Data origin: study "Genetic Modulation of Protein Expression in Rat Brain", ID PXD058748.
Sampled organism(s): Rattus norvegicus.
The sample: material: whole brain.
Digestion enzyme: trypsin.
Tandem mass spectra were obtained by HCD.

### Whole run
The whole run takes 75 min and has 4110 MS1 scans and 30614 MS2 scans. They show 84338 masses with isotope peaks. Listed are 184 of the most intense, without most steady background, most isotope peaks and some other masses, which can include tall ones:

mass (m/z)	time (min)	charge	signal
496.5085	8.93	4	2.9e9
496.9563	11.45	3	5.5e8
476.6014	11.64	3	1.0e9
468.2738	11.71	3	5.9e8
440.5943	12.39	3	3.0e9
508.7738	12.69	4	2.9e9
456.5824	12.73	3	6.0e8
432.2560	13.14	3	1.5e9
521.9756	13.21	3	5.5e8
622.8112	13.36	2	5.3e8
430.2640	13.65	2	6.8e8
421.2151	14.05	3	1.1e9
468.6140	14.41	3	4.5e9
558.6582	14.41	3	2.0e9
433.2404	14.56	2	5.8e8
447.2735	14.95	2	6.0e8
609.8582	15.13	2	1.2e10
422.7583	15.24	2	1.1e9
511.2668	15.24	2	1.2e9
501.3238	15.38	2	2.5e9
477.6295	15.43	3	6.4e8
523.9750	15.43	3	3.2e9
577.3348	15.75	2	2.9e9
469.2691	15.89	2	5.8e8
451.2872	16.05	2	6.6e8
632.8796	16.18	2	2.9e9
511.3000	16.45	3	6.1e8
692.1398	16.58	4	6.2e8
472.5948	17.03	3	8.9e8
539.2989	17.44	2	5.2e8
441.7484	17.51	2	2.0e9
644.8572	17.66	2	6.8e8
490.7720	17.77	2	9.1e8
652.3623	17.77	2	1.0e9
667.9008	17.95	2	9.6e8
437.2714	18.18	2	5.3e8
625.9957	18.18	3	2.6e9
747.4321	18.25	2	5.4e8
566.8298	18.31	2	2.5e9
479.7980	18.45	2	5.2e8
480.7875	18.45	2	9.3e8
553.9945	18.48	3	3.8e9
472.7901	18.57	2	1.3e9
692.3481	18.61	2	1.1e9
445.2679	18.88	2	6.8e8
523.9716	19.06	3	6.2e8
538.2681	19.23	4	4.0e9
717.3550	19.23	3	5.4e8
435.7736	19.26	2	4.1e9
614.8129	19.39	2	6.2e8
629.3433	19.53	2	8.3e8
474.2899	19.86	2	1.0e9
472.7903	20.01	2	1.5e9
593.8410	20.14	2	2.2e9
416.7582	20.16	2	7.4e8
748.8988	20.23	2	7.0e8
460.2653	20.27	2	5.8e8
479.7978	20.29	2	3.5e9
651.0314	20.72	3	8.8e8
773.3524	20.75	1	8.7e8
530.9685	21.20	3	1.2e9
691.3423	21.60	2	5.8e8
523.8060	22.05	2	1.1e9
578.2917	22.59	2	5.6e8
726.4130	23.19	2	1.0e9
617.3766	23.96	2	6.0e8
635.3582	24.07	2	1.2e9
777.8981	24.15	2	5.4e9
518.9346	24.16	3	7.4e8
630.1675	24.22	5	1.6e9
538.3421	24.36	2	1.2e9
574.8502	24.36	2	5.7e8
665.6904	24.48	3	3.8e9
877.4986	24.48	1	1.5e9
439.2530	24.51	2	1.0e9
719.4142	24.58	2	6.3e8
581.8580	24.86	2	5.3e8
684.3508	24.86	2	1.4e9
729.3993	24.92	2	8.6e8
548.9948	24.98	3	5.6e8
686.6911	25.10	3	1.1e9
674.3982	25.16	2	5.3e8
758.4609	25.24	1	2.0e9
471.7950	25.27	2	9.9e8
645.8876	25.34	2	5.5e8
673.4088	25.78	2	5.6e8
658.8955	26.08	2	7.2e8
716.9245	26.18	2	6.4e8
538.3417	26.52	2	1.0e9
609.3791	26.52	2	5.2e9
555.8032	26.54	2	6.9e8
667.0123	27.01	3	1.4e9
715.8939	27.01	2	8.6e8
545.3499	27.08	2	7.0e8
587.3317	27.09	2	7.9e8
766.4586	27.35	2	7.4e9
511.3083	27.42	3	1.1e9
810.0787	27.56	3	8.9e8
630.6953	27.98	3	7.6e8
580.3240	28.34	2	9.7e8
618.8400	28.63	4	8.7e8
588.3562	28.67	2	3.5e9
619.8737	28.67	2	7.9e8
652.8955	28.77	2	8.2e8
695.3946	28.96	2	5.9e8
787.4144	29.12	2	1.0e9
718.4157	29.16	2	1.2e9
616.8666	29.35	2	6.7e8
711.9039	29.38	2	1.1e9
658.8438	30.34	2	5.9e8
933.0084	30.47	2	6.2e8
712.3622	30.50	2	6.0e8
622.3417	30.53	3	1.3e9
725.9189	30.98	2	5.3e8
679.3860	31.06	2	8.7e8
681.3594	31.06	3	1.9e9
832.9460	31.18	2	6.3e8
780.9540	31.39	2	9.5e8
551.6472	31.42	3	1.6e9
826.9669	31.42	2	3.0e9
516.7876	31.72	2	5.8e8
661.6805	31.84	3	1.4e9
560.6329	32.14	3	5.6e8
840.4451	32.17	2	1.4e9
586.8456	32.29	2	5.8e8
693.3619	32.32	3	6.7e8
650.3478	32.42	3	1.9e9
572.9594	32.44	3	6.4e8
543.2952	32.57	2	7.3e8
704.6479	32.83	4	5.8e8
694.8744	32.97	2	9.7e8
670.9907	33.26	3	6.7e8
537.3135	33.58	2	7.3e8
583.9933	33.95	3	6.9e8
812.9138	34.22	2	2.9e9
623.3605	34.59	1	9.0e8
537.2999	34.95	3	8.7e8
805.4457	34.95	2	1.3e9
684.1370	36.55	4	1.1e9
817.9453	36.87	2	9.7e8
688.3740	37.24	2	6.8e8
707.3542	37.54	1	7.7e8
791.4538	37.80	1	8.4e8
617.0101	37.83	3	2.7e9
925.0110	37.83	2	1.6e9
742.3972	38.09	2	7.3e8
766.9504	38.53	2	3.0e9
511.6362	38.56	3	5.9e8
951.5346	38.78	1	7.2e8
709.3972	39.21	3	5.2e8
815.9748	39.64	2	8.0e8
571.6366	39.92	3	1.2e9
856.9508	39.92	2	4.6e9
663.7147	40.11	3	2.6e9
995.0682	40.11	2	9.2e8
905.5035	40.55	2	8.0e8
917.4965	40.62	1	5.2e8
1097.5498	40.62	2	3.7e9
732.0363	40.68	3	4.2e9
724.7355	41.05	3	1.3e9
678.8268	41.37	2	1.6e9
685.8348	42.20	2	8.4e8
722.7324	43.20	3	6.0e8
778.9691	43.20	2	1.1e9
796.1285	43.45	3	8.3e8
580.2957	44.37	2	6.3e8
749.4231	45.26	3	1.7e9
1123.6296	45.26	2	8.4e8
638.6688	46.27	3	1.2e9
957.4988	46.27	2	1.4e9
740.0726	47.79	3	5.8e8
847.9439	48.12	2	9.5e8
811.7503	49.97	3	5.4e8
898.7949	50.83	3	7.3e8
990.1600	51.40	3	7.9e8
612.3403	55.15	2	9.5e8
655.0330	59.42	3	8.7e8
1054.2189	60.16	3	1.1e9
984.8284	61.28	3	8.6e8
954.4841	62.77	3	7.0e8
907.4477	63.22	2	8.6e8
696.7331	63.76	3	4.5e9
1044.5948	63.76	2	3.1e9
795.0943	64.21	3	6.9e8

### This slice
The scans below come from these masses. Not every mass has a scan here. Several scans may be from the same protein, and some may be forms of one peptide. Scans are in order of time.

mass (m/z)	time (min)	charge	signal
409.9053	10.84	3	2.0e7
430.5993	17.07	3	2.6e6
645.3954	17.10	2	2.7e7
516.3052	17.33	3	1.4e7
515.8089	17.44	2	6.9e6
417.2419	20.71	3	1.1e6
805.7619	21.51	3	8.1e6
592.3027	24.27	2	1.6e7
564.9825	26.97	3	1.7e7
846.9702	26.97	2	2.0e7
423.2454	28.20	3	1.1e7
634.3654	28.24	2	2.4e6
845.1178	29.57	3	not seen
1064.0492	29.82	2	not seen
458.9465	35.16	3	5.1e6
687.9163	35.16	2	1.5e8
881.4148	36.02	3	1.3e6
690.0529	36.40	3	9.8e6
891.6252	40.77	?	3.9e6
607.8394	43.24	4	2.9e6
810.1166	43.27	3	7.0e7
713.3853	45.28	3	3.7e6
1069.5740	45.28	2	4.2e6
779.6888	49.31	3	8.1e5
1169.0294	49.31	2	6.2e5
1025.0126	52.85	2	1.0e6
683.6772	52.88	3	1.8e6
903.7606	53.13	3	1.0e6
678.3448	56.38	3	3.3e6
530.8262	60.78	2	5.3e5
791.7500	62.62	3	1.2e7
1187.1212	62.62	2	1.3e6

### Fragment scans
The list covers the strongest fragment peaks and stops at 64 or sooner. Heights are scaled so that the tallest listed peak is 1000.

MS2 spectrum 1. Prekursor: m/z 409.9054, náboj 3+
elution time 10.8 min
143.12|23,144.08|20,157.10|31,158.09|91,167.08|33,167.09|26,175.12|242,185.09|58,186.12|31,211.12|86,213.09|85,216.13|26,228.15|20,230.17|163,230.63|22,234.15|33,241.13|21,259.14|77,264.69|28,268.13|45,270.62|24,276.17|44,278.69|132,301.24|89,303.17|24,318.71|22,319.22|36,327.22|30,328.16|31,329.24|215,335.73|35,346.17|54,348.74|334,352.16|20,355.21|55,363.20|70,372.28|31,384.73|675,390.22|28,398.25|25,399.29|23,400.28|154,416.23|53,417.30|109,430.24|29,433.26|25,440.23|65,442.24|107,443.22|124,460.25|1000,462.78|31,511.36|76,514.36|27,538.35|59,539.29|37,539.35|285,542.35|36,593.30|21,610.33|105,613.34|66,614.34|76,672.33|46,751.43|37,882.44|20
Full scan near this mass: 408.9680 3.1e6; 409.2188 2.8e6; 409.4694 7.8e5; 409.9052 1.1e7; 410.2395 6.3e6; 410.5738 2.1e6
Likeliest peptide: [TMT6plex]-VARPDPSTR
Assignment confidence: 0.99
From: Rho GTPase activating protein 23 (Arhgap23, F1M2D4)
Annotation: 157.10 = internal PS-CO | 158.09 = y1-NH3 | 167.08 = internal PS-H2O | 175.12 = y1 | 185.09 = internal PS | 213.09 = internal PD | 228.15 = internal AR | 230.17 = tag ion | 230.63 = y4++ | 259.14 = y2-NH3 | 276.17 = y2 | 278.69 = b3++ | 301.24 = a1 | 318.71 = b4-NH3++ | 327.22 = b4++ | 329.24 = b1 | 346.17 = y3-NH3 | 363.20 = y3 | 372.28 = a2 | 384.73 = b5++ | 400.28 = b2 | 433.26 = b6++ | 440.23 = internal ARPD | 442.24 = y4-H2O | 443.22 = y4-NH3 | 460.25 = y4 | 539.35 = b3-NH3 | 672.33 = y6 | 751.43 = b5-NH3 | 882.44 = y8-NH3

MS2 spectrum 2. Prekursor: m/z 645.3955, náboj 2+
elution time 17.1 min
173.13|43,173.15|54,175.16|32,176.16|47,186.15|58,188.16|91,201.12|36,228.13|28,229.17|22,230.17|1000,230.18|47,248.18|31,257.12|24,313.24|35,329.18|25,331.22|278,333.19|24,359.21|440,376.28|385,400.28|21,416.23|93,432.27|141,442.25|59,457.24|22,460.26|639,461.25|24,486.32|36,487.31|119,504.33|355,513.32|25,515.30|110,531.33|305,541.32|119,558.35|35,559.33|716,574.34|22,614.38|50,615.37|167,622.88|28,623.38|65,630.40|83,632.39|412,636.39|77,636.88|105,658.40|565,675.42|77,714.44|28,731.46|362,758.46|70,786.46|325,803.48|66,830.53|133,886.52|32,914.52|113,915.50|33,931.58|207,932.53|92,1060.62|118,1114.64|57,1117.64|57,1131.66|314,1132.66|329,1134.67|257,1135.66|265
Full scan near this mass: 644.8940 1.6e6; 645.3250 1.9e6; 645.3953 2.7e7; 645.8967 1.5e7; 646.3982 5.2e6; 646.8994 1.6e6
Likeliest peptide: [TMT6plex]-ETVVQQK[TMT6plex]
Assignment confidence: 0.99
From: Neuronal pentraxin-2 (Nptx2, P97738)
Annotation: 173.13 = internal TV-CO | 201.12 = internal TV | 228.13 = internal VQ | 230.17 = tag ion | 257.12 = internal QQ | 331.22 = a1 | 359.21 = b1 | 376.28 = y1 | 432.27 = a2 | 442.25 = b2-H2O | 460.26 = b2 | 486.32 = y2-H2O | 487.31 = y2-NH3 | 504.33 = y2 | 531.33 = a3 | 541.32 = b3-H2O | 559.33 = b3 | 614.38 = y3-H2O | 615.37 = y3-NH3 | 630.40 = a4 | 632.39 = y3 | 636.39 = prec-H2O++ | 636.88 = prec-NH3++ | 658.40 = b4 | 714.44 = y4-NH3 | 731.46 = y4 | 758.46 = a5 | 786.46 = b5 | 830.53 = y5 | 886.52 = a6 | 914.52 = b6 | 931.58 = y6

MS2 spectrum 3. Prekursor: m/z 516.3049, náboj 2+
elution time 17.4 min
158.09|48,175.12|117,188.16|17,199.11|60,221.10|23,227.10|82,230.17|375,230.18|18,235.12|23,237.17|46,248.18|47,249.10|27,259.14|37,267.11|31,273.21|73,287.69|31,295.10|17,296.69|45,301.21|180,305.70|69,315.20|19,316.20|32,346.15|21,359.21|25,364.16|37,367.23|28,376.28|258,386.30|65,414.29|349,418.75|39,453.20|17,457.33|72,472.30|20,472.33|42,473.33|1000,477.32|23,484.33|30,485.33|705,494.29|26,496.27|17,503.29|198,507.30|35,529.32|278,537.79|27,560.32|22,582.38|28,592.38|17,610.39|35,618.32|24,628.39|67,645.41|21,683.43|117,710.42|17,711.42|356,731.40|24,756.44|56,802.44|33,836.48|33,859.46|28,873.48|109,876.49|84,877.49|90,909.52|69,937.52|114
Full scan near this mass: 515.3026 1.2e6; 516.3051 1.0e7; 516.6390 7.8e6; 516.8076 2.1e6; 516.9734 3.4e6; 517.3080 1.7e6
Likeliest peptide: [TMT6plex]-ALDVQTR
Assignment confidence: 0.90
From: Uncharacterized protein RGD1310509_predicted (Ccp110, A6I8I5)
Annotation: 158.09 = y1-NH3 | 175.12 = y1 | 230.17 = tag ion | 259.14 = y2-NH3 | 273.21 = a1 | 301.21 = b1 | 386.30 = a2 | 414.29 = b2 | 503.29 = y4 | 507.30 = prec-H2O++ | 529.32 = b3 | 618.32 = y5 | 628.39 = b4 | 731.40 = y6 | 756.44 = b5

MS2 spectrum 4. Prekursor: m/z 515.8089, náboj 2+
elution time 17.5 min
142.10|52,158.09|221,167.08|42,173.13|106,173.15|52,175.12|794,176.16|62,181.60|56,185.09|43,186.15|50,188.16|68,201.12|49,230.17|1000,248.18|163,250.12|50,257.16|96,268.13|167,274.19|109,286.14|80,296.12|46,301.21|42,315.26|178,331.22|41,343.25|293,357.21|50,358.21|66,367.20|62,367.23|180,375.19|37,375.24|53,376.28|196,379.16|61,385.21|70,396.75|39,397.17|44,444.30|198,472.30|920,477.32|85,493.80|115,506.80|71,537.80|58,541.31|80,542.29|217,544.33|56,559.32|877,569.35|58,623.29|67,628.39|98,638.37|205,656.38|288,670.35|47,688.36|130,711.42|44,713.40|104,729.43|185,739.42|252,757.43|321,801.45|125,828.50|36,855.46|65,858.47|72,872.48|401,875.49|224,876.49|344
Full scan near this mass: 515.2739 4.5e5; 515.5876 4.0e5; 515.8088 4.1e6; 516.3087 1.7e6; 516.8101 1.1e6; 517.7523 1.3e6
Likeliest peptide: [TMT6plex]-LEPSTVR
Assignment confidence: 0.99
From: PTPRF interacting protein alpha 4 (Ppfia4, A0A8I5ZQL8)
Annotation: 158.09 = y1-NH3 | 167.08 = internal PS-H2O | 173.13 = internal TV-CO | 175.12 = y1 | 185.09 = internal PS | 201.12 = internal TV | 230.17 = tag ion | 257.16 = y2-NH3 | 268.13 = internal PST-H2O | 274.19 = y2 | 286.14 = internal PST | 315.26 = a1 | 343.25 = b1 | 358.21 = y3-NH3 | 375.24 = y3 | 385.21 = internal PSTV | 444.30 = a2 | 472.30 = b2 | 506.80 = prec-H2O++ | 541.31 = y5-H2O | 542.29 = y5-NH3 | 559.32 = y5 | 569.35 = b3 | 628.39 = a4 | 638.37 = b4-H2O | 656.38 = b4 | 670.35 = y6-H2O | 688.36 = y6 | 729.43 = a5 | 739.42 = b5-H2O | 757.43 = b5

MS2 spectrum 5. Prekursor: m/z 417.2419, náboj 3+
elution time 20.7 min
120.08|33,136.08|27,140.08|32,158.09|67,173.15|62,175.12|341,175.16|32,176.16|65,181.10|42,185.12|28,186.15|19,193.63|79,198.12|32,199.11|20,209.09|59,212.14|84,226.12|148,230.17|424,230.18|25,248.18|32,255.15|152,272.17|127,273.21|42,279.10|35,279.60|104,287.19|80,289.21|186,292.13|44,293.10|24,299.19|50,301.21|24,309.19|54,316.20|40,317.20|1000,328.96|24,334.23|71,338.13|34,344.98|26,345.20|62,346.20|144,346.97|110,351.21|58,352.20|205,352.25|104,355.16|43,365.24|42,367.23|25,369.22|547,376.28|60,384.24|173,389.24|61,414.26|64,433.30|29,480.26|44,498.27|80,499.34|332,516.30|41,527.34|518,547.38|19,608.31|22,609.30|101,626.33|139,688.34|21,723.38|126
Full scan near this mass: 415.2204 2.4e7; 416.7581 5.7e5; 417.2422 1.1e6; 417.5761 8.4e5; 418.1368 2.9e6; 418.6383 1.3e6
Likeliest peptide: [TMT6plex]-SPLPQEPPR
Assignment confidence: 0.99
From: Alpha-1-inhibitor 3 (A1i3, P14046)
Annotation: 158.09 = y1-NH3 | 175.12 = y1 | 185.12 = y3++ | 198.12 = internal PQ-CO | 226.12 = internal PQ | 230.17 = tag ion | 255.15 = y2-NH3 | 272.17 = y2 | 289.21 = a1 | 317.20 = b1 | 351.21 = y3-H2O | 352.20 = y3-NH3 | 355.16 = internal PQE | 369.22 = y3 | 414.26 = b2 | 480.26 = y4-H2O | 498.27 = y4 | 499.34 = a3 | 527.34 = b3 | 608.31 = y5-H2O | 609.30 = y5-NH3 | 626.33 = y5 | 723.38 = y6

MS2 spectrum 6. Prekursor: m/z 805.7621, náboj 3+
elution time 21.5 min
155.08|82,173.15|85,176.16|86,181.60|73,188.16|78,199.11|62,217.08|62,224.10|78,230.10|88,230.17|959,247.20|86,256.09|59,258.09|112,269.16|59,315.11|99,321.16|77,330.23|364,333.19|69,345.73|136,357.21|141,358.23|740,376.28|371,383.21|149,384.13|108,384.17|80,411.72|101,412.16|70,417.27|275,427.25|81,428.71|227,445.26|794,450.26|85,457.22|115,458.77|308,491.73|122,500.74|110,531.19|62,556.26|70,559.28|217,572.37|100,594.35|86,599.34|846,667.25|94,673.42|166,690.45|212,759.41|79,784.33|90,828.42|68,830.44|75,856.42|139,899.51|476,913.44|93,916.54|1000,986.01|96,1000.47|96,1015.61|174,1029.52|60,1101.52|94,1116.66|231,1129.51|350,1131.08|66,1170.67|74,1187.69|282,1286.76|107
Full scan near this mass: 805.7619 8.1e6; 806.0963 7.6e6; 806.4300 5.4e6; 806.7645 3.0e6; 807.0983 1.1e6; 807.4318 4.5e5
Likeliest peptide: [TMT6plex]-QSPGPC[Carbamidomethyl]GSEVATVPETGRK[TMT6plex]
Assignment confidence: 0.99
From: Alpha-1-inhibitor 3 (A1i3, P14046)
Annotation: 155.08 = internal PG | 217.08 = internal SE | 230.10 = internal PC[Carbamidomethyl]-CO | 230.17 = tag ion | 258.09 = internal PC[Carbamidomethyl] | 315.11 = internal GPC[Carbamidomethyl] | 330.23 = a1 | 345.73 = y4++ | 358.23 = b1 | 376.28 = y1 | 412.16 = internal PGPC[Carbamidomethyl] | 417.27 = a2 | 427.25 = b2-H2O | 445.26 = b2 | 450.26 = y6-NH3++ | 458.77 = y6++ | 531.19 = internal PC[Carbamidomethyl]GSE | 572.37 = y3-NH3 | 594.35 = y9++ | 599.34 = b4 | 673.42 = y4-NH3 | 690.45 = y4 | 828.42 = a6 | 856.42 = b6 | 899.51 = y6-NH3 | 913.44 = b7 | 916.54 = y6 | 986.01 = y17++ | 1000.47 = b8 | 1015.61 = y7 | 1029.52 = y18++ | 1101.52 = a9 | 1116.66 = y8 | 1129.51 = b9 | 1170.67 = y9-NH3 | 1187.69 = y9 | 1286.76 = y10

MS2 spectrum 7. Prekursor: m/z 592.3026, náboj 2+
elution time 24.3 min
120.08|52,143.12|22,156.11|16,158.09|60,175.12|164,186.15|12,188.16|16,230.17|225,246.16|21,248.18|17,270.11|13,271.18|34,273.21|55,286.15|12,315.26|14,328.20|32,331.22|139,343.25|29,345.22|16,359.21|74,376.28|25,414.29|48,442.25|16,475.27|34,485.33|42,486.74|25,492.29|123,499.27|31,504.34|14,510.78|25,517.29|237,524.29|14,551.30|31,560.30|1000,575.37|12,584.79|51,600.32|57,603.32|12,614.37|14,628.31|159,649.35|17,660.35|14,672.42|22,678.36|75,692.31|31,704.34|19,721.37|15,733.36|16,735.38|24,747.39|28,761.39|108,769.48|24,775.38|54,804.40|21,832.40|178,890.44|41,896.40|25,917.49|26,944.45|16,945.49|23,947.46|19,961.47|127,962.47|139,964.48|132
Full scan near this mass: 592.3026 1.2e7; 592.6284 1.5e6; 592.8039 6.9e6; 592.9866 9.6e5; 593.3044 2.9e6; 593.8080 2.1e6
Likeliest peptide: [TMT6plex]-EM[Oxidation]GEFGLR
Assignment confidence: 0.99
From: Retinal dehydrogenase 2 (Aldh1a2, Q63639)
Annotation: 120.08 = imm(F) | 158.09 = y1-NH3 | 175.12 = y1 | 230.17 = tag ion | 271.18 = y2-NH3 | 328.20 = y3-NH3 | 331.22 = a1 | 345.22 = y3 | 359.21 = b1 | 442.25 = b2-CH4SO | 475.27 = y4-NH3 | 492.29 = y4 | 499.27 = b3-CH4SO | 560.30 = prec-CH4SO++ | 603.32 = y5-H2O | 628.31 = b4-CH4SO | 660.35 = y6-H2O | 678.36 = y6 | 692.31 = b4 | 761.39 = y7-CH4SO | 775.38 = b5-CH4SO | 832.40 = b6-CH4SO | 896.40 = b6 | 945.49 = b7-CH4SO

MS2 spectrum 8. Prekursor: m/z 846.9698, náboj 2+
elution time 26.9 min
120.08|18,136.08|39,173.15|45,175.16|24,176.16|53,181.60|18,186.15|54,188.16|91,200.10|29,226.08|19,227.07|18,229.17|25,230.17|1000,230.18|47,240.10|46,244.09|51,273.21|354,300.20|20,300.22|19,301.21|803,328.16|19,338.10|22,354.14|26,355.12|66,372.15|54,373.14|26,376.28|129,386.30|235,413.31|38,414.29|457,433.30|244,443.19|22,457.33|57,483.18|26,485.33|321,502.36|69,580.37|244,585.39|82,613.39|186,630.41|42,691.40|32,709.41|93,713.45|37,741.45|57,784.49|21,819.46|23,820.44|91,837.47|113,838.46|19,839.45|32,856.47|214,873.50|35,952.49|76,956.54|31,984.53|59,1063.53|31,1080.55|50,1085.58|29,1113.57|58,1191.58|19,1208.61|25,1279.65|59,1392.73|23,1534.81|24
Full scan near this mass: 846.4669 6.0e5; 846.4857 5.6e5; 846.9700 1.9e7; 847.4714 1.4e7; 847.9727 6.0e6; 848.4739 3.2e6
Likeliest peptide: [TMT6plex]-AIAQQDQEFGK[TMT6plex]
Assignment confidence: 0.99
From: Tankyrase 1 binding protein 1 (Tnks1bp1, D3ZF26)
Annotation: 120.08 = imm(F) | 200.10 = internal AQ | 230.17 = tag ion | 244.09 = internal QD | 273.21 = a1 | 301.21 = b1 | 328.16 = internal AQQ | 355.12 = internal DQE-H2O | 372.15 = internal QQD | 373.14 = internal DQE | 376.28 = y1 | 386.30 = a2 | 414.29 = b2 | 433.30 = y2 | 443.19 = internal AQQD | 457.33 = a3 | 485.33 = b3 | 580.37 = y3 | 585.39 = a4 | 613.39 = b4 | 691.40 = y4-H2O | 709.41 = y4 | 713.45 = a5 | 741.45 = b5 | 819.46 = y5-H2O | 820.44 = y5-NH3 | 837.47 = y5 | 838.46 = prec-NH3++ | 839.45 = b6-NH3 | 856.47 = b6 | 952.49 = y6 | 956.54 = a7 | 984.53 = b7 | 1063.53 = y7-NH3 | 1080.55 = y7 | 1085.58 = a8 | 1113.57 = b8 | 1191.58 = y8-NH3 | 1208.61 = y8 | 1279.65 = y9 | 1392.73 = y10

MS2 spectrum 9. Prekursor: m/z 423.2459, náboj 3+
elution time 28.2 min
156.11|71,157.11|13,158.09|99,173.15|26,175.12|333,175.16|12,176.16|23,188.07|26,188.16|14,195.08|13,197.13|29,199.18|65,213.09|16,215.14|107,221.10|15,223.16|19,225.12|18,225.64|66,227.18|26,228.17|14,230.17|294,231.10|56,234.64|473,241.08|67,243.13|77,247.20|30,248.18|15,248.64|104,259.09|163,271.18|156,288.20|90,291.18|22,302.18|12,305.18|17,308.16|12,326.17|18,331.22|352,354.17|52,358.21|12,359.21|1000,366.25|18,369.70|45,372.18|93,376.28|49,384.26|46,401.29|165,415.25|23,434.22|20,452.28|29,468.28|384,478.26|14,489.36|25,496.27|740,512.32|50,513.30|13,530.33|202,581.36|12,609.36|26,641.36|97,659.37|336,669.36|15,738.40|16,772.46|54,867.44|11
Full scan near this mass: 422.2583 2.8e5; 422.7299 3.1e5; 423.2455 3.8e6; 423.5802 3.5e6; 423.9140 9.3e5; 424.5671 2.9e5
Likeliest peptide: [TMT6plex]-EHIEELLR
Assignment confidence: 0.99
From: COP9 signalosome complex subunit 2 (Cops2, P61203)
Annotation: 157.11 = y1-H2O | 158.09 = y1-NH3 | 175.12 = y1 | 199.18 = internal LL-CO | 215.14 = internal IE-CO | 225.12 = internal IE-H2O | 227.18 = internal LL | 230.17 = tag ion | 231.10 = internal EE-CO | 241.08 = internal EE-H2O | 243.13 = internal IE | 248.64 = b2++ | 259.09 = internal EE | 271.18 = y2-NH3 | 288.20 = y2 | 305.18 = b3++ | 331.22 = a1 | 354.17 = internal IEE-H2O | 359.21 = b1 | 369.70 = b4++ | 372.18 = internal IEE | 384.26 = y3-NH3 | 401.29 = y3 | 434.22 = b5++ | 468.28 = a2 | 478.26 = b2-H2O | 496.27 = b2 | 512.32 = y4-H2O | 513.30 = y4-NH3 | 530.33 = y4 | 581.36 = a3 | 609.36 = b3 | 641.36 = y5-H2O | 659.37 = y5 | 738.40 = b4 | 772.46 = y6 | 867.44 = b5

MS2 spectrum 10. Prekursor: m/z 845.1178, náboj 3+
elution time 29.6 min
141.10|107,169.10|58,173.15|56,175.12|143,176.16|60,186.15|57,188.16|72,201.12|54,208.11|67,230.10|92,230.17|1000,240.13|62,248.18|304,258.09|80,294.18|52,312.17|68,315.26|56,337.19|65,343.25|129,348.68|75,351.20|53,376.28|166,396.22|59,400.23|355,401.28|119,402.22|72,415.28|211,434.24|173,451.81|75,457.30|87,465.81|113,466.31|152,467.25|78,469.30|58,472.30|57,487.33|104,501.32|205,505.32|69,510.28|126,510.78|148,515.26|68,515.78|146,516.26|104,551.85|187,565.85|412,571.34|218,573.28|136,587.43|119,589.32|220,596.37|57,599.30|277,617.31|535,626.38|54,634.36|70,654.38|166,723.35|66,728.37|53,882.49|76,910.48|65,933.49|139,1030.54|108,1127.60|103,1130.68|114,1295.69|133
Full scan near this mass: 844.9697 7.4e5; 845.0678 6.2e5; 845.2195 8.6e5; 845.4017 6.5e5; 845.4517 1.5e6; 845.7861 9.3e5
Likeliest peptide: [TMT6plex]-GDGGTPPVGTVAPAPPPLAHDAPGR
Assignment confidence: 0.99
From: Euchromatic histone lysine methyltransferase 2 (Ehmt2, A0ABK0L391)
Annotation: 175.12 = y1 | 230.17 = tag ion | 240.13 = internal APA | 294.18 = internal PPV | 312.17 = y3-NH3 | 337.19 = internal APAP | 351.20 = internal PPVG | 400.23 = y4 | 402.22 = b2 | 467.25 = y9++ | 515.26 = y5 | 515.78 = y10++ | 516.26 = b4 | 589.32 = a5 | 599.30 = b5-H2O | 617.31 = b5 | 723.35 = y7 | 882.49 = a8 | 910.48 = b8 | 933.49 = y9 | 1030.54 = y10 | 1127.60 = y11 | 1295.69 = y13

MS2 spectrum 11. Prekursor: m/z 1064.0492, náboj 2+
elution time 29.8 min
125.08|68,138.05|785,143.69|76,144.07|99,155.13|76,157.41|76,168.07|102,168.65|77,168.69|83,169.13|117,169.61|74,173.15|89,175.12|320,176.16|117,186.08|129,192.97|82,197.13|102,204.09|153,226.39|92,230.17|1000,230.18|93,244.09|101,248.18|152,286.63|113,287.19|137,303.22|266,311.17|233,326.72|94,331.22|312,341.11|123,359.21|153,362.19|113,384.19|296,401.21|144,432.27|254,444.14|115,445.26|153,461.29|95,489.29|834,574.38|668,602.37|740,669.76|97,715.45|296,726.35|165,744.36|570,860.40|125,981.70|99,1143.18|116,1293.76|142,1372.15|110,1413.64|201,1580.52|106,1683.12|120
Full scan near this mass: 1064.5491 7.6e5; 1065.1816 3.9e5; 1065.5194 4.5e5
Likeliest peptide: [TMT6plex]-TTGLLPVNNEDQQSPER
Assignment confidence: 0.99
From: Uncharacterized protein RGD1310509_predicted (Ccp110, A6I8I5)
Annotation: 175.12 = y1 | 230.17 = tag ion | 303.22 = a1 | 311.17 = internal PVN | 331.22 = b1 | 384.19 = y3-NH3 | 401.21 = y3 | 432.27 = b2 | 461.29 = a3 | 489.29 = b3 | 574.38 = a4 | 602.37 = b4 | 715.45 = b5 | 726.35 = y6-H2O | 744.36 = y6

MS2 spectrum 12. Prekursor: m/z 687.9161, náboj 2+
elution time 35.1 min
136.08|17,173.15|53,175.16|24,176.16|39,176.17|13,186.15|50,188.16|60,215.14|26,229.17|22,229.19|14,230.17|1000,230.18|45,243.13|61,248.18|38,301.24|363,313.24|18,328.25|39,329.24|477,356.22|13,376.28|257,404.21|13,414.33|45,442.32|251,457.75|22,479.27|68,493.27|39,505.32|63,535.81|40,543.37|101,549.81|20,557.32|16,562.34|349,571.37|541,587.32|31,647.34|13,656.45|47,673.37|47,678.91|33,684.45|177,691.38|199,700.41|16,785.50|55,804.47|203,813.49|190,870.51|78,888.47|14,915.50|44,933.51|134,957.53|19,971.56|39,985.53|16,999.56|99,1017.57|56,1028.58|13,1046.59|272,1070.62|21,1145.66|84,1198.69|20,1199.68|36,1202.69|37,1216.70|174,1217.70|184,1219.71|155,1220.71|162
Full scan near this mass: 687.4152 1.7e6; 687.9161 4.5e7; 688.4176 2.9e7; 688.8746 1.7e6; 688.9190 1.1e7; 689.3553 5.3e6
Likeliest peptide: [TMT6plex]-VLELEGEK[TMT6plex]
Assignment confidence: 0.99
From: COP9 signalosome complex subunit 2 (Cops2, P61203)
Annotation: 215.14 = internal LE-CO | 230.17 = tag ion | 243.13 = internal LE | 301.24 = a1 | 329.24 = b1 | 356.22 = internal LEL | 376.28 = y1 | 414.33 = a2 | 442.32 = b2 | 505.32 = y2 | 543.37 = a3 | 562.34 = y3 | 571.37 = b3 | 656.45 = a4 | 673.37 = y4-H2O | 678.91 = prec-H2O++ | 684.45 = b4 | 691.38 = y4 | 785.50 = a5 | 804.47 = y5 | 813.49 = b5 | 870.51 = b6 | 915.50 = y6-H2O | 933.51 = y6 | 971.56 = a7 | 999.56 = b7 | 1028.58 = y7-H2O | 1046.59 = y7

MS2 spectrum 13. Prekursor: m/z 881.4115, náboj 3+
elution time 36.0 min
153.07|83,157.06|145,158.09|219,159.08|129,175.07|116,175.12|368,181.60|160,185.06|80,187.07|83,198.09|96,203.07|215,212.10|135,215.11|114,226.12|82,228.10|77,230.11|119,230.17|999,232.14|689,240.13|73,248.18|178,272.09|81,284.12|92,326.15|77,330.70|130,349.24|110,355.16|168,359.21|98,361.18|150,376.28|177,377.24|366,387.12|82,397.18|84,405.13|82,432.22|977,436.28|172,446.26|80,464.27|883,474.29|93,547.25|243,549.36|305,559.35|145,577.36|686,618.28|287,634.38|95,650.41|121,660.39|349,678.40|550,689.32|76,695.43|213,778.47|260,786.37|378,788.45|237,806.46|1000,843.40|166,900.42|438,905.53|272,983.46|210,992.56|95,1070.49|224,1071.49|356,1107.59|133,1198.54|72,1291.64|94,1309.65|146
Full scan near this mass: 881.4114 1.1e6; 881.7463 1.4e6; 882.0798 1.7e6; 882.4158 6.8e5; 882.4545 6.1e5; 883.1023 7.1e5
Likeliest peptide: [TMT6plex]-FSITQVSDSDAQSM[Oxidation]GGPAADAEGR
Assignment confidence: 0.99
From: non-specific serine/threonine protein kinase (Aatk, D4ABZ3)
Annotation: 158.09 = y1-NH3 | 159.08 = internal DA-CO | 175.07 = internal SD-CO | 175.12 = y1 | 185.06 = internal SD-H2O | 187.07 = internal DA | 203.07 = internal SD | 212.10 = internal GGP | 215.11 = y2-NH3 | 226.12 = internal GPA | 230.11 = internal TQ | 230.17 = tag ion | 232.14 = y2 | 240.13 = internal PAA | 349.24 = a1 | 355.16 = internal PAAD | 361.18 = y3 | 377.24 = b1 | 405.13 = internal SDSD | 432.22 = y4 | 436.28 = a2 | 446.26 = b2-H2O | 464.27 = b2 | 547.25 = y5 | 549.36 = a3 | 559.35 = b3-H2O | 577.36 = b3 | 618.28 = y6 | 650.41 = a4 | 660.39 = b4-H2O | 678.40 = b4 | 689.32 = y7 | 778.47 = a5 | 786.37 = y8 | 788.45 = b5-H2O | 806.46 = b5 | 843.40 = y9 | 900.42 = y10 | 905.53 = b6 | 983.46 = y11-CH4SO | 992.56 = b7 | 1070.49 = y12-CH4SO | 1107.59 = b8 | 1198.54 = y13-CH4SO | 1291.64 = b10-H2O | 1309.65 = b10

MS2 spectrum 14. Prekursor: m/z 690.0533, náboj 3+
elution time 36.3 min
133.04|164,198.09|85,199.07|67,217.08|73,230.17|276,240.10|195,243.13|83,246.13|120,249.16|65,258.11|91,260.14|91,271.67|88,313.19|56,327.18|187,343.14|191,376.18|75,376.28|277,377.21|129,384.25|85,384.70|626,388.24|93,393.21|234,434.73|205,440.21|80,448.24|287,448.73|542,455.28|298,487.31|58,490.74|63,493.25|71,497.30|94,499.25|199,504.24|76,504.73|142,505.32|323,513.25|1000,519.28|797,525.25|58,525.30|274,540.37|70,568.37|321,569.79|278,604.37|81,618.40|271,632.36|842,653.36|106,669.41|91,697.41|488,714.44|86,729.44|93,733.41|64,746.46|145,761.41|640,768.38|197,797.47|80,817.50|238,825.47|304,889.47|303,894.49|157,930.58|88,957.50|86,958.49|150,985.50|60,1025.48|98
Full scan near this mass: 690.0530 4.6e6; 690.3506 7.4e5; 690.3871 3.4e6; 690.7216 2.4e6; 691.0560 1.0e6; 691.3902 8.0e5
Likeliest peptide: [TMT6plex]-ASHQDQELLAQLEK[TMT6plex]
Assignment confidence: 0.99
From: Bicaudal D homolog 2 (Drosophila) (Bicd2, Q496Z1)
Annotation: 230.17 = tag ion | 240.10 = internal QE-H2O | 243.13 = internal EL | 258.11 = internal QE | 313.19 = internal LAQ | 327.18 = b4++ | 376.18 = b5-NH3++ | 376.28 = y1 | 384.70 = b5++ | 388.24 = b2 | 440.21 = b6-NH3++ | 448.73 = b6++ | 487.31 = y2-H2O | 497.30 = a3 | 504.24 = b7-H2O++ | 504.73 = b7-NH3++ | 505.32 = y2 | 513.25 = b7++ | 525.30 = b3 | 569.79 = b8++ | 618.40 = y3 | 653.36 = b4 | 729.44 = y4-NH3 | 746.46 = y4 | 768.38 = b5 | 817.50 = y5 | 930.58 = y6 | 1025.48 = b7

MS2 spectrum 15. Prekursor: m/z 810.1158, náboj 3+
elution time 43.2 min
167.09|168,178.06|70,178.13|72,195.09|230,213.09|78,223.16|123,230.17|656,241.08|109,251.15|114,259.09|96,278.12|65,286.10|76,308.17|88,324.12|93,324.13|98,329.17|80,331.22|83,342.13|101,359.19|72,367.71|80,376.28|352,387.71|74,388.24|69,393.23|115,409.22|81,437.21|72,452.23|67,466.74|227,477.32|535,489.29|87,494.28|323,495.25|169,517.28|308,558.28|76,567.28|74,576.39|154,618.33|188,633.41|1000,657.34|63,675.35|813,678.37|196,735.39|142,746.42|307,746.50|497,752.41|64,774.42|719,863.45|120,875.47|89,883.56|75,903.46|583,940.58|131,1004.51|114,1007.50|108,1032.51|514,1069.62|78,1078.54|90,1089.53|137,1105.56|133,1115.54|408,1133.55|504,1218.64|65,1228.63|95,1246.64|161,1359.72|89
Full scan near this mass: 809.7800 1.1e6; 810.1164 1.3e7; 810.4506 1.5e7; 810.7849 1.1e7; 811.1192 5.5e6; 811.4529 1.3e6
Likeliest peptide: [TMT6plex]-TGETGVEETILEGHLGVTK[TMT6plex]
Assignment confidence: 0.99
From: ubiquitinyl hydrolase 1 (Usp9x, A0A0G2K2C7)
Annotation: 167.09 = internal GH-CO | 195.09 = internal GH | 223.16 = internal HL-CO | 230.17 = tag ion | 241.08 = internal EE-H2O | 251.15 = internal HL | 259.09 = internal EE | 308.17 = internal GHL | 324.13 = internal EGH | 331.22 = b1 | 376.28 = y1 | 388.24 = b2 | 437.21 = internal LEGH | 477.32 = y2 | 489.29 = a3 | 517.28 = b3 | 576.39 = y3 | 618.33 = b4 | 633.41 = y4 | 657.34 = b5-H2O | 675.35 = b5 | 746.42 = a6 | 746.50 = y5 | 774.42 = b6 | 875.47 = a7 | 883.56 = y6 | 903.46 = b7 | 940.58 = y7 | 1004.51 = a8 | 1032.51 = b8 | 1069.62 = y8 | 1105.56 = a9 | 1115.54 = b9-H2O | 1133.55 = b9 | 1218.64 = a10 | 1228.63 = b10-H2O | 1246.64 = b10 | 1359.72 = b11

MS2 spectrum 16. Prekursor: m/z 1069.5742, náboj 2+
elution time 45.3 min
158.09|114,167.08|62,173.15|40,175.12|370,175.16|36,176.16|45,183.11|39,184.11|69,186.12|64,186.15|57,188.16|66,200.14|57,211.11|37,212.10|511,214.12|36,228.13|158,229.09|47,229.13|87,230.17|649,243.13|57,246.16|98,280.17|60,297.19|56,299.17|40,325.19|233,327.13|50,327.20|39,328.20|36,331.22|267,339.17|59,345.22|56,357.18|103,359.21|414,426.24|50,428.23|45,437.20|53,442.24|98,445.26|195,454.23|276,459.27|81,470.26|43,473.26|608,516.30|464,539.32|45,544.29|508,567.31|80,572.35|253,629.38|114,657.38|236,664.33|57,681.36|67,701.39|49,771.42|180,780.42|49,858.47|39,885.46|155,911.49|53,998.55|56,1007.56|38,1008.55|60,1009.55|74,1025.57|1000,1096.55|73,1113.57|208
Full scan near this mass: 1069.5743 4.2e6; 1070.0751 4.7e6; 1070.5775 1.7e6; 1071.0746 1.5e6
Likeliest peptide: [TMT6plex]-ENALNNLDPNIELNVAR
Assignment confidence: 0.99
From: Dystrobrevin (Dtna, A0ABK0LZA1)
Annotation: 158.09 = y1-NH3 | 175.12 = y1 | 184.11 = internal PN-CO | 186.12 = internal NV-CO | 200.14 = internal LN-CO | 212.10 = internal PN | 214.12 = internal NV | 228.13 = internal LN | 229.09 = internal NN | 229.13 = y2-NH3 | 230.17 = tag ion | 243.13 = internal IE | 246.16 = y2 | 299.17 = internal NAL | 325.19 = internal PNI | 327.13 = internal DPN | 327.20 = internal LNV | 328.20 = y3-NH3 | 331.22 = a1 | 339.17 = internal NIE-H2O | 345.22 = y3 | 357.18 = internal NIE | 359.21 = b1 | 442.24 = y4-NH3 | 445.26 = a2 | 454.23 = internal PNIE | 459.27 = y4 | 470.26 = internal NIEL | 473.26 = b2 | 516.30 = a3 | 544.29 = b3 | 567.31 = internal PNIEL | 572.35 = y5 | 629.38 = a4 | 657.38 = b4 | 681.36 = internal PNIELN | 701.39 = y6 | 771.42 = b5 | 885.46 = b6 | 911.49 = y8-NH3 | 998.55 = b7 | 1007.56 = y9-H2O | 1008.55 = y9-NH3 | 1009.55 = y9-NH3 M+1 | 1025.57 = y9 | 1096.55 = b8-NH3 | 1113.57 = b8

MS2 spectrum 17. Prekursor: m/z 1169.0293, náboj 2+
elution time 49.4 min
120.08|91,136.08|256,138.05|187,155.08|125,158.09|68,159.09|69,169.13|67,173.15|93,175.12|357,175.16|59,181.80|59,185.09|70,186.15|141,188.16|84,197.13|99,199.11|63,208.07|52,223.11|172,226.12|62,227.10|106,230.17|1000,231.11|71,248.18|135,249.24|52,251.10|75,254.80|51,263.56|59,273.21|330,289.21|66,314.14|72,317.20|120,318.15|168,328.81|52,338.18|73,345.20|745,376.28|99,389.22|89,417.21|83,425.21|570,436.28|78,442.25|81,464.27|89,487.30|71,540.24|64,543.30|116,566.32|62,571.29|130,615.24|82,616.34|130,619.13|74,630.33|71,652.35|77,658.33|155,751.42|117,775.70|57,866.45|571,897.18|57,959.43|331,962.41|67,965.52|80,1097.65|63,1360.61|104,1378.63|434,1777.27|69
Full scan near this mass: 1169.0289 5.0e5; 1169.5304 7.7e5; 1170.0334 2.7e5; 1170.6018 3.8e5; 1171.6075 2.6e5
Likeliest peptide: [TMT6plex]-DPESWDPGYVSSFTDSYR
Assignment confidence: 0.99
From: non-specific serine/threonine protein kinase (Aatk, D4ABZ3)
Annotation: 120.08 = imm(F) | 136.08 = imm(Y) | 155.08 = internal PG | 158.09 = y1-NH3 | 159.09 = imm(W) | 175.12 = y1 | 199.11 = internal PE-CO | 223.11 = internal SY-CO | 227.10 = internal PE | 230.17 = tag ion | 251.10 = internal SY | 314.14 = internal PES | 317.20 = a1 | 318.15 = internal PGY | 338.18 = y2 | 345.20 = b1 | 417.21 = internal PGYV | 425.21 = y3 | 442.25 = b2 | 540.24 = y4 | 543.30 = a3 | 571.29 = b3 | 615.24 = internal PESWD | 630.33 = a4 | 658.33 = b4 | 959.43 = b6 | 962.41 = y8 | 1360.61 = y12-H2O | 1378.63 = y12

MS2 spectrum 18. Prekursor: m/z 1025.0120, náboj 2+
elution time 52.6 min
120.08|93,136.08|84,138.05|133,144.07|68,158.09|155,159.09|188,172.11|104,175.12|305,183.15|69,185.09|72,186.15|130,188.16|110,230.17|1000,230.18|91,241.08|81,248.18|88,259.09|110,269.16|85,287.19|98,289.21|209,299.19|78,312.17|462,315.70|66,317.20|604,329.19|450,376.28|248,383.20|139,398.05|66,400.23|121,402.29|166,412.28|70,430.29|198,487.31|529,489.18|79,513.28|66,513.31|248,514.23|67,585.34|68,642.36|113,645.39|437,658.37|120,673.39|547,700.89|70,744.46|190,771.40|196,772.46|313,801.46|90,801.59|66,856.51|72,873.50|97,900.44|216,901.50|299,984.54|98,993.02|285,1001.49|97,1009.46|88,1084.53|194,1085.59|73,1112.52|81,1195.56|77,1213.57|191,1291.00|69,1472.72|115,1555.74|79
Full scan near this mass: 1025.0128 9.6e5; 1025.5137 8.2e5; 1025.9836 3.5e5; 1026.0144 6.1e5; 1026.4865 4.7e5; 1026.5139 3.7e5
Likeliest peptide: [TMT6plex]-SLGWVEM[Oxidation]TEEELAPGR
Assignment confidence: 0.99
From: Amyloid beta precursor protein binding family B member 1 (Apbb1, P46933)
Annotation: 158.09 = y1-NH3 | 159.09 = imm(W) | 175.12 = y1 | 230.17 = tag ion | 241.08 = internal EE-H2O | 259.09 = internal EE | 289.21 = a1 | 312.17 = y3-NH3 | 317.20 = b1 | 329.19 = y3 | 383.20 = y4-NH3 | 400.23 = y4 | 402.29 = a2 | 412.28 = b2-H2O | 430.29 = b2 | 487.31 = b3 | 489.18 = internal TEEE | 513.31 = y5 | 642.36 = y6 | 645.39 = a4 | 673.39 = b4 | 744.46 = a5 | 771.40 = y7 | 772.46 = b5 | 873.50 = a6 | 900.44 = y8 | 901.50 = b6 | 984.54 = b7-CH4SO | 993.02 = prec-CH4SO++ | 1001.49 = y9 | 1084.53 = y10-CH4SO | 1085.59 = b8-CH4SO | 1213.57 = y11-CH4SO | 1472.72 = b11-CH4SO | 1555.74 = y14-CH4SO

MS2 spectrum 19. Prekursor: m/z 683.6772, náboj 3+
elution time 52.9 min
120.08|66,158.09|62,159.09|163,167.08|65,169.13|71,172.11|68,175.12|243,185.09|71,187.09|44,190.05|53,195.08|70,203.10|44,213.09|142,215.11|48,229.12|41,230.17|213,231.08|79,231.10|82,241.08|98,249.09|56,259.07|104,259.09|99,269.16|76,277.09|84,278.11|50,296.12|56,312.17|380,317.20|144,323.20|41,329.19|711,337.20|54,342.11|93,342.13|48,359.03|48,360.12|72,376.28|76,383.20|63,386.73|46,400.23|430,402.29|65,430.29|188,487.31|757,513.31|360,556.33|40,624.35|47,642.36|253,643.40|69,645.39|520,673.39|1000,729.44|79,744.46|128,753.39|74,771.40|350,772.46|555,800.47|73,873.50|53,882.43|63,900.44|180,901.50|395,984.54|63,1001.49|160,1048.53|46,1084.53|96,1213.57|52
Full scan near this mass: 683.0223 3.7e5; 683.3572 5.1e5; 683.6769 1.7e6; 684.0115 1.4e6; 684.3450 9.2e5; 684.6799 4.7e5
The same neutral mass as scan 18, in a different charge state and at about the same time. The peaks in common include scan 18's y1, y3, y4, y5, y6, y7, y8 and y9.
Likeliest peptide: [TMT6plex]-SLGWVEM[Oxidation]TEEELAPGR
Assignment confidence: 0.99
From: Amyloid beta precursor protein binding family B member 1 (Apbb1, P46933)
Annotation: 158.09 = y1-NH3 | 159.09 = imm(W) | 175.12 = y1 | 203.10 = internal TE-CO | 213.09 = internal TE-H2O | 215.11 = y2-NH3 | 229.12 = internal VE | 230.17 = tag ion | 231.08 = internal M[Oxidation]T-H2O | 231.10 = internal TE | 241.08 = internal EE-H2O | 249.09 = internal M[Oxidation]T | 259.07 = internal EM[Oxidation]-H2O | 259.09 = internal EE | 277.09 = internal EM[Oxidation] | 312.17 = y3-NH3 | 317.20 = b1 | 329.19 = y3 | 383.20 = y4-NH3 | 400.23 = y4 | 402.29 = a2 | 430.29 = b2 | 487.31 = b3 | 513.31 = y5 | 624.35 = y6-H2O | 642.36 = y6 | 645.39 = a4 | 673.39 = b4 | 744.46 = a5 | 753.39 = y7-H2O | 771.40 = y7 | 772.46 = b5 | 873.50 = a6 | 882.43 = y8-H2O | 900.44 = y8 | 901.50 = b6 | 984.54 = b7-CH4SO | 1001.49 = y9 | 1048.53 = b7 | 1084.53 = y10-CH4SO | 1213.57 = y11-CH4SO

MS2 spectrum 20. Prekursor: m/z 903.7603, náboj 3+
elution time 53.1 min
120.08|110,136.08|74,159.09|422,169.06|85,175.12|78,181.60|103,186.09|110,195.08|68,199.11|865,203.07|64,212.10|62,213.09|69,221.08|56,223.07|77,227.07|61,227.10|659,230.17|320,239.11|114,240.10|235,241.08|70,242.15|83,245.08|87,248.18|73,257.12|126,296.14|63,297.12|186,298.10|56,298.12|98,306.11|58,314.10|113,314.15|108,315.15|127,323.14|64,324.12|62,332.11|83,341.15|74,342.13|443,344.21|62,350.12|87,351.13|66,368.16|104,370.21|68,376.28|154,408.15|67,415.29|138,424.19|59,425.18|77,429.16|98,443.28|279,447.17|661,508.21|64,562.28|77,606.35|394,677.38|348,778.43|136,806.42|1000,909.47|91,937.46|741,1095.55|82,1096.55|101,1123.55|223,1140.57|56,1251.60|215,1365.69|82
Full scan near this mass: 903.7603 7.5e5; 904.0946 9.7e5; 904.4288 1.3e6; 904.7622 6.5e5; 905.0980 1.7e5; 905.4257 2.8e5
Likeliest peptide: [TMT6plex]-GGVYAEMWQLQQQGQETVPEDS
Assignment confidence: 0.99
From: ATP-binding cassette sub-family B member 6 (Abcb6, O70595)
Annotation: 136.08 = imm(Y) | 159.09 = imm(W) | 186.09 = internal QG | 199.11 = internal PE-CO | 203.07 = y2-H2O | 221.08 = y2 | 227.07 = internal ED-H2O | 227.10 = internal PE | 230.17 = tag ion | 242.15 = internal QL | 245.08 = internal ED | 257.12 = internal QQ | 314.15 = internal QQG | 315.15 = internal WQ | 324.12 = internal PED-H2O | 332.11 = y3-H2O | 342.13 = internal PED | 344.21 = b2 | 350.12 = y3 | 370.21 = internal QLQ | 415.29 = a3 | 429.16 = y4-H2O | 443.28 = b3 | 447.17 = y4 | 606.35 = b4 | 677.38 = b5 | 778.43 = a6 | 806.42 = b6 | 909.47 = a7 | 937.46 = b7 | 1095.55 = a8 | 1096.55 = a8 M+1 | 1123.55 = b8 | 1251.60 = b9

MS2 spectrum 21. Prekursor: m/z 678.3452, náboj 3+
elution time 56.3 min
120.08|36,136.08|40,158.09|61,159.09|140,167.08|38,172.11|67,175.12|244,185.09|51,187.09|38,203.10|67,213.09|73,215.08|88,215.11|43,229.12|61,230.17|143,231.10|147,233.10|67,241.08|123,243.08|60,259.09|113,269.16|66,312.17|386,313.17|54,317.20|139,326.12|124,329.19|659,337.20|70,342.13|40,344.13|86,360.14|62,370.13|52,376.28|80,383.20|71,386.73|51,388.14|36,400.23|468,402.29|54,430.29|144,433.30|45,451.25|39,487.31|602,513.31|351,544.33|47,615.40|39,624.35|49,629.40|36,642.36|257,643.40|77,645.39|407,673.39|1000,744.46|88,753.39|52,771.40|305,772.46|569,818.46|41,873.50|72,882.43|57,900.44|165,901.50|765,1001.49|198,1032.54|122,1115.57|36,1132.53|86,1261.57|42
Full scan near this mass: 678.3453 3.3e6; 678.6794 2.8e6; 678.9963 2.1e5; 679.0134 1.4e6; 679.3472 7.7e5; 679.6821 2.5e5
Compared with scan 18, the neutral mass is about 16.00 Da lighter. The peaks in common include scan 18's y1, y3, y4, y5, y6, y7, y8 and y9.
Likeliest peptide: [TMT6plex]-SLGWVEMTEEELAPGR
Assignment confidence: 0.99
From: Amyloid beta precursor protein binding family B member 1 (Apbb1, P46933)
Annotation: 158.09 = y1-NH3 | 159.09 = imm(W) | 175.12 = y1 | 203.10 = internal TE-CO | 213.09 = internal TE-H2O | 215.08 = internal MT-H2O | 215.11 = y2-NH3 | 229.12 = internal VE | 230.17 = tag ion | 231.10 = internal TE | 233.10 = internal MT | 241.08 = internal EE-H2O | 259.09 = internal EE | 312.17 = y3-NH3 | 317.20 = b1 | 329.19 = y3 | 342.13 = internal TEE-H2O | 360.14 = internal TEE | 370.13 = internal EEE-H2O | 383.20 = y4-NH3 | 388.14 = internal EEE | 400.23 = y4 | 402.29 = a2 | 430.29 = b2 | 487.31 = b3 | 513.31 = y5 | 624.35 = y6-H2O | 642.36 = y6 | 645.39 = a4 | 673.39 = b4 | 744.46 = a5 | 753.39 = y7-H2O | 771.40 = y7 | 772.46 = b5 | 873.50 = a6 | 882.43 = y8-H2O | 900.44 = y8 | 901.50 = b6 | 1001.49 = y9 | 1032.54 = b7 | 1115.57 = b8-H2O | 1132.53 = y10 | 1261.57 = y11

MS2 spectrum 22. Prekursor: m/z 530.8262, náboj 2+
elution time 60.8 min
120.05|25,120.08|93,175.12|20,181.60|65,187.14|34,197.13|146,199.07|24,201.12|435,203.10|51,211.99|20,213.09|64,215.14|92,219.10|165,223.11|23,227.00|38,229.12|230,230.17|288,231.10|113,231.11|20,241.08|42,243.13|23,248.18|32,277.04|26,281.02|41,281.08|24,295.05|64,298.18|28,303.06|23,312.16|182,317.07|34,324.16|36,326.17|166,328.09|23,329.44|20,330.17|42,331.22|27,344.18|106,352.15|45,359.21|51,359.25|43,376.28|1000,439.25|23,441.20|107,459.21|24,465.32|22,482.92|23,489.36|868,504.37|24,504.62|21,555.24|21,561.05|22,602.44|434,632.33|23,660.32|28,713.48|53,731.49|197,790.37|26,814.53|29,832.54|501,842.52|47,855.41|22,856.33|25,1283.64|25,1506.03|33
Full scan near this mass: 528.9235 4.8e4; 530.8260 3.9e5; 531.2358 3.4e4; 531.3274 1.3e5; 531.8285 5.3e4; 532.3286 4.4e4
Likeliest peptide: [Acetyl]-STLLDIK[TMT6plex]
Assignment confidence: 0.20
Alternatives: [Acetyl]-STLDLIK[TMT6plex], 0.15
The order of two neighbouring residues is in doubt.
From: BAI1-associated protein 3 (Baiap3, A0ABK0LCH6), if the peptide is right
Annotation (first sequence): 203.10 = a2 | 213.09 = b2-H2O | 230.17 = tag ion | 231.10 = b2 | 326.17 = b3-H2O | 344.18 = b3 | 359.25 = y1-NH3 | 376.28 = y1 | 439.25 = b4-H2O | 489.36 = y2

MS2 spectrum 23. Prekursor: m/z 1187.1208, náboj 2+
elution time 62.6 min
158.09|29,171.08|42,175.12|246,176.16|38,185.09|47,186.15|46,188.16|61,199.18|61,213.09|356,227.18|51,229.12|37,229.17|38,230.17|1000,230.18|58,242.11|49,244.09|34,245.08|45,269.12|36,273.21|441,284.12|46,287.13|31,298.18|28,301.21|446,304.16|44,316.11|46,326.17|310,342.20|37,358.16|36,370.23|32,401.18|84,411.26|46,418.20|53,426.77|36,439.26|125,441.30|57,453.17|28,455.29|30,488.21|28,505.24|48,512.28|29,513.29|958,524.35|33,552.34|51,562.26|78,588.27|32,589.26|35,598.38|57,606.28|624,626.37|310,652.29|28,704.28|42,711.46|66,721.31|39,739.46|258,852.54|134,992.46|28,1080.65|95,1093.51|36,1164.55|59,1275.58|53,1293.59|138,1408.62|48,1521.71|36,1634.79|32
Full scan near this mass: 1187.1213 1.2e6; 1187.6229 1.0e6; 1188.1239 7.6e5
Likeliest peptide: [TMT6plex]-APDIILLDEATSALDTSNER
Assignment confidence: 0.99
From: ATP-binding cassette sub-family B member 6 (Abcb6, O70595)
Annotation: 158.09 = y1-NH3 | 175.12 = y1 | 185.09 = internal PD-CO | 199.18 = internal II-CO | 213.09 = internal PD | 227.18 = internal II | 229.12 = internal DI | 230.17 = tag ion | 244.09 = internal NE | 245.08 = internal DE | 273.21 = a1 | 287.13 = y2-NH3 | 301.21 = b1 | 304.16 = y2 | 316.11 = internal DEA | 326.17 = internal PDI | 342.20 = internal DII | 358.16 = internal LDE | 401.18 = y3-NH3 | 418.20 = y3 | 439.26 = internal PDII | 455.29 = internal DIIL | 488.21 = y4-NH3 | 505.24 = y4 | 513.29 = b3 | 552.34 = internal PDIIL | 588.27 = y5-H2O | 589.26 = y5-NH3 | 598.38 = a4 | 606.28 = y5 | 626.37 = b4 | 704.28 = y6-NH3 | 711.46 = a5 | 721.31 = y6 | 739.46 = b5 | 852.54 = b6 | 992.46 = y9 | 1080.65 = b8 | 1093.51 = y10 | 1164.55 = y11 | 1275.58 = y12-H2O | 1293.59 = y12 | 1408.62 = y13 | 1521.71 = y14 | 1634.79 = y15

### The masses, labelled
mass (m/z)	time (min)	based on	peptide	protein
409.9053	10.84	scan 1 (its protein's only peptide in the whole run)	[TMT6plex]-VARPDPSTR	Arhgap23 (rests on one peptide)
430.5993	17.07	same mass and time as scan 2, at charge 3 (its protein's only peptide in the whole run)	[TMT6plex]-ETVVQQK[TMT6plex]	Nptx2 (rests on one peptide)
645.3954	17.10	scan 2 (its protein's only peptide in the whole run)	[TMT6plex]-ETVVQQK[TMT6plex]	Nptx2 (rests on one peptide)
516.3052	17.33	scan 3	[TMT6plex]-ALDVQTR	Ccp110
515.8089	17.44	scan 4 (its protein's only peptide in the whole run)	[TMT6plex]-LEPSTVR	Ppfia4 (rests on one peptide)
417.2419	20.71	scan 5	[TMT6plex]-SPLPQEPPR	A1i3
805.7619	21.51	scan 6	[TMT6plex]-QSPGPC[Carbamidomethyl]GSEVATVPETGRK[TMT6plex]	A1i3
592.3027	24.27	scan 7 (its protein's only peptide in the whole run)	[TMT6plex]-EM[Oxidation]GEFGLR	Aldh1a2 (rests on one peptide)
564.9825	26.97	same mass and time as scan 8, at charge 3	[TMT6plex]-AIAQQDQEFGK[TMT6plex]	Tnks1bp1
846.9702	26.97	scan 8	[TMT6plex]-AIAQQDQEFGK[TMT6plex]	Tnks1bp1
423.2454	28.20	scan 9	[TMT6plex]-EHIEELLR	Cops2
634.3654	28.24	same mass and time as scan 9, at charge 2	[TMT6plex]-EHIEELLR	Cops2
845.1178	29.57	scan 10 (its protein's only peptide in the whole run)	[TMT6plex]-GDGGTPPVGTVAPAPPPLAHDAPGR	Ehmt2 (rests on one peptide)
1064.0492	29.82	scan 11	[TMT6plex]-TTGLLPVNNEDQQSPER	Ccp110
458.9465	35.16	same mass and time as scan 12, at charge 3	[TMT6plex]-VLELEGEK[TMT6plex]	Cops2
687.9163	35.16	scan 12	[TMT6plex]-VLELEGEK[TMT6plex]	Cops2
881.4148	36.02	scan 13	[TMT6plex]-FSITQVSDSDAQSM[Oxidation]GGPAADAEGR	Aatk
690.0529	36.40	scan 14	[TMT6plex]-ASHQDQELLAQLEK[TMT6plex]	Bicd2
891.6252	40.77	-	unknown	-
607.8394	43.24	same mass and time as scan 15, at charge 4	[TMT6plex]-TGETGVEETILEGHLGVTK[TMT6plex]	Usp9x
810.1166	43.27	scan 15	[TMT6plex]-TGETGVEETILEGHLGVTK[TMT6plex]	Usp9x
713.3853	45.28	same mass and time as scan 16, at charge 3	[TMT6plex]-ENALNNLDPNIELNVAR	Dtna
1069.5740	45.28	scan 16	[TMT6plex]-ENALNNLDPNIELNVAR	Dtna
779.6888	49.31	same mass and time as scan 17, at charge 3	[TMT6plex]-DPESWDPGYVSSFTDSYR	Aatk
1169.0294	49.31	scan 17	[TMT6plex]-DPESWDPGYVSSFTDSYR	Aatk
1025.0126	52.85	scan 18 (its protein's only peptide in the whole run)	[TMT6plex]-SLGWVEM[Oxidation]TEEELAPGR	Apbb1 (rests on one peptide)
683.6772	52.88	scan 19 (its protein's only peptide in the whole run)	[TMT6plex]-SLGWVEM[Oxidation]TEEELAPGR	Apbb1 (rests on one peptide)
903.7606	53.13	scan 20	[TMT6plex]-GGVYAEMWQLQQQGQETVPEDS	Abcb6
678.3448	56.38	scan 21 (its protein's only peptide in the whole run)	[TMT6plex]-SLGWVEMTEEELAPGR	Apbb1 (rests on one peptide)
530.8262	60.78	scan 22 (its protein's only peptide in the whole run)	[Acetyl]-STLLDIK[TMT6plex] (only a guess)	Baiap3, if the peptide is right (rests on one peptide)
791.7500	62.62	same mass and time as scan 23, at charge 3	[TMT6plex]-APDIILLDEATSALDTSNER	Abcb6
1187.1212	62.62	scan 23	[TMT6plex]-APDIILLDEATSALDTSNER	Abcb6

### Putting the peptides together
- Scans 3 and 11: 2 peptides of Uncharacterized protein RGD1310509_predicted (Ccp110, A6I8I5). These scans cover residues 63-69 and 142-158 of its 1007 residues.
- Scans 5 and 6: 2 peptides of Alpha-1-inhibitor 3 (A1i3, P14046). These scans cover residues 713-721 and 881-899 of its 1477 residues.
- Scans 9 and 12: 2 peptides of COP9 signalosome complex subunit 2 (Cops2, P61203). These scans cover residues 57-64 and 345-352 of its 443 residues.
- Scans 13 and 17: 2 peptides of non-specific serine/threonine protein kinase (Aatk, D4ABZ3). These scans cover residues 694-711 and 1343-1366 of its 1370 residues.
- Scans 20 and 23: 2 peptides of ATP-binding cassette sub-family B member 6 (Abcb6, O70595). These scans cover residues 744-763 and 815-836 of its 836 residues.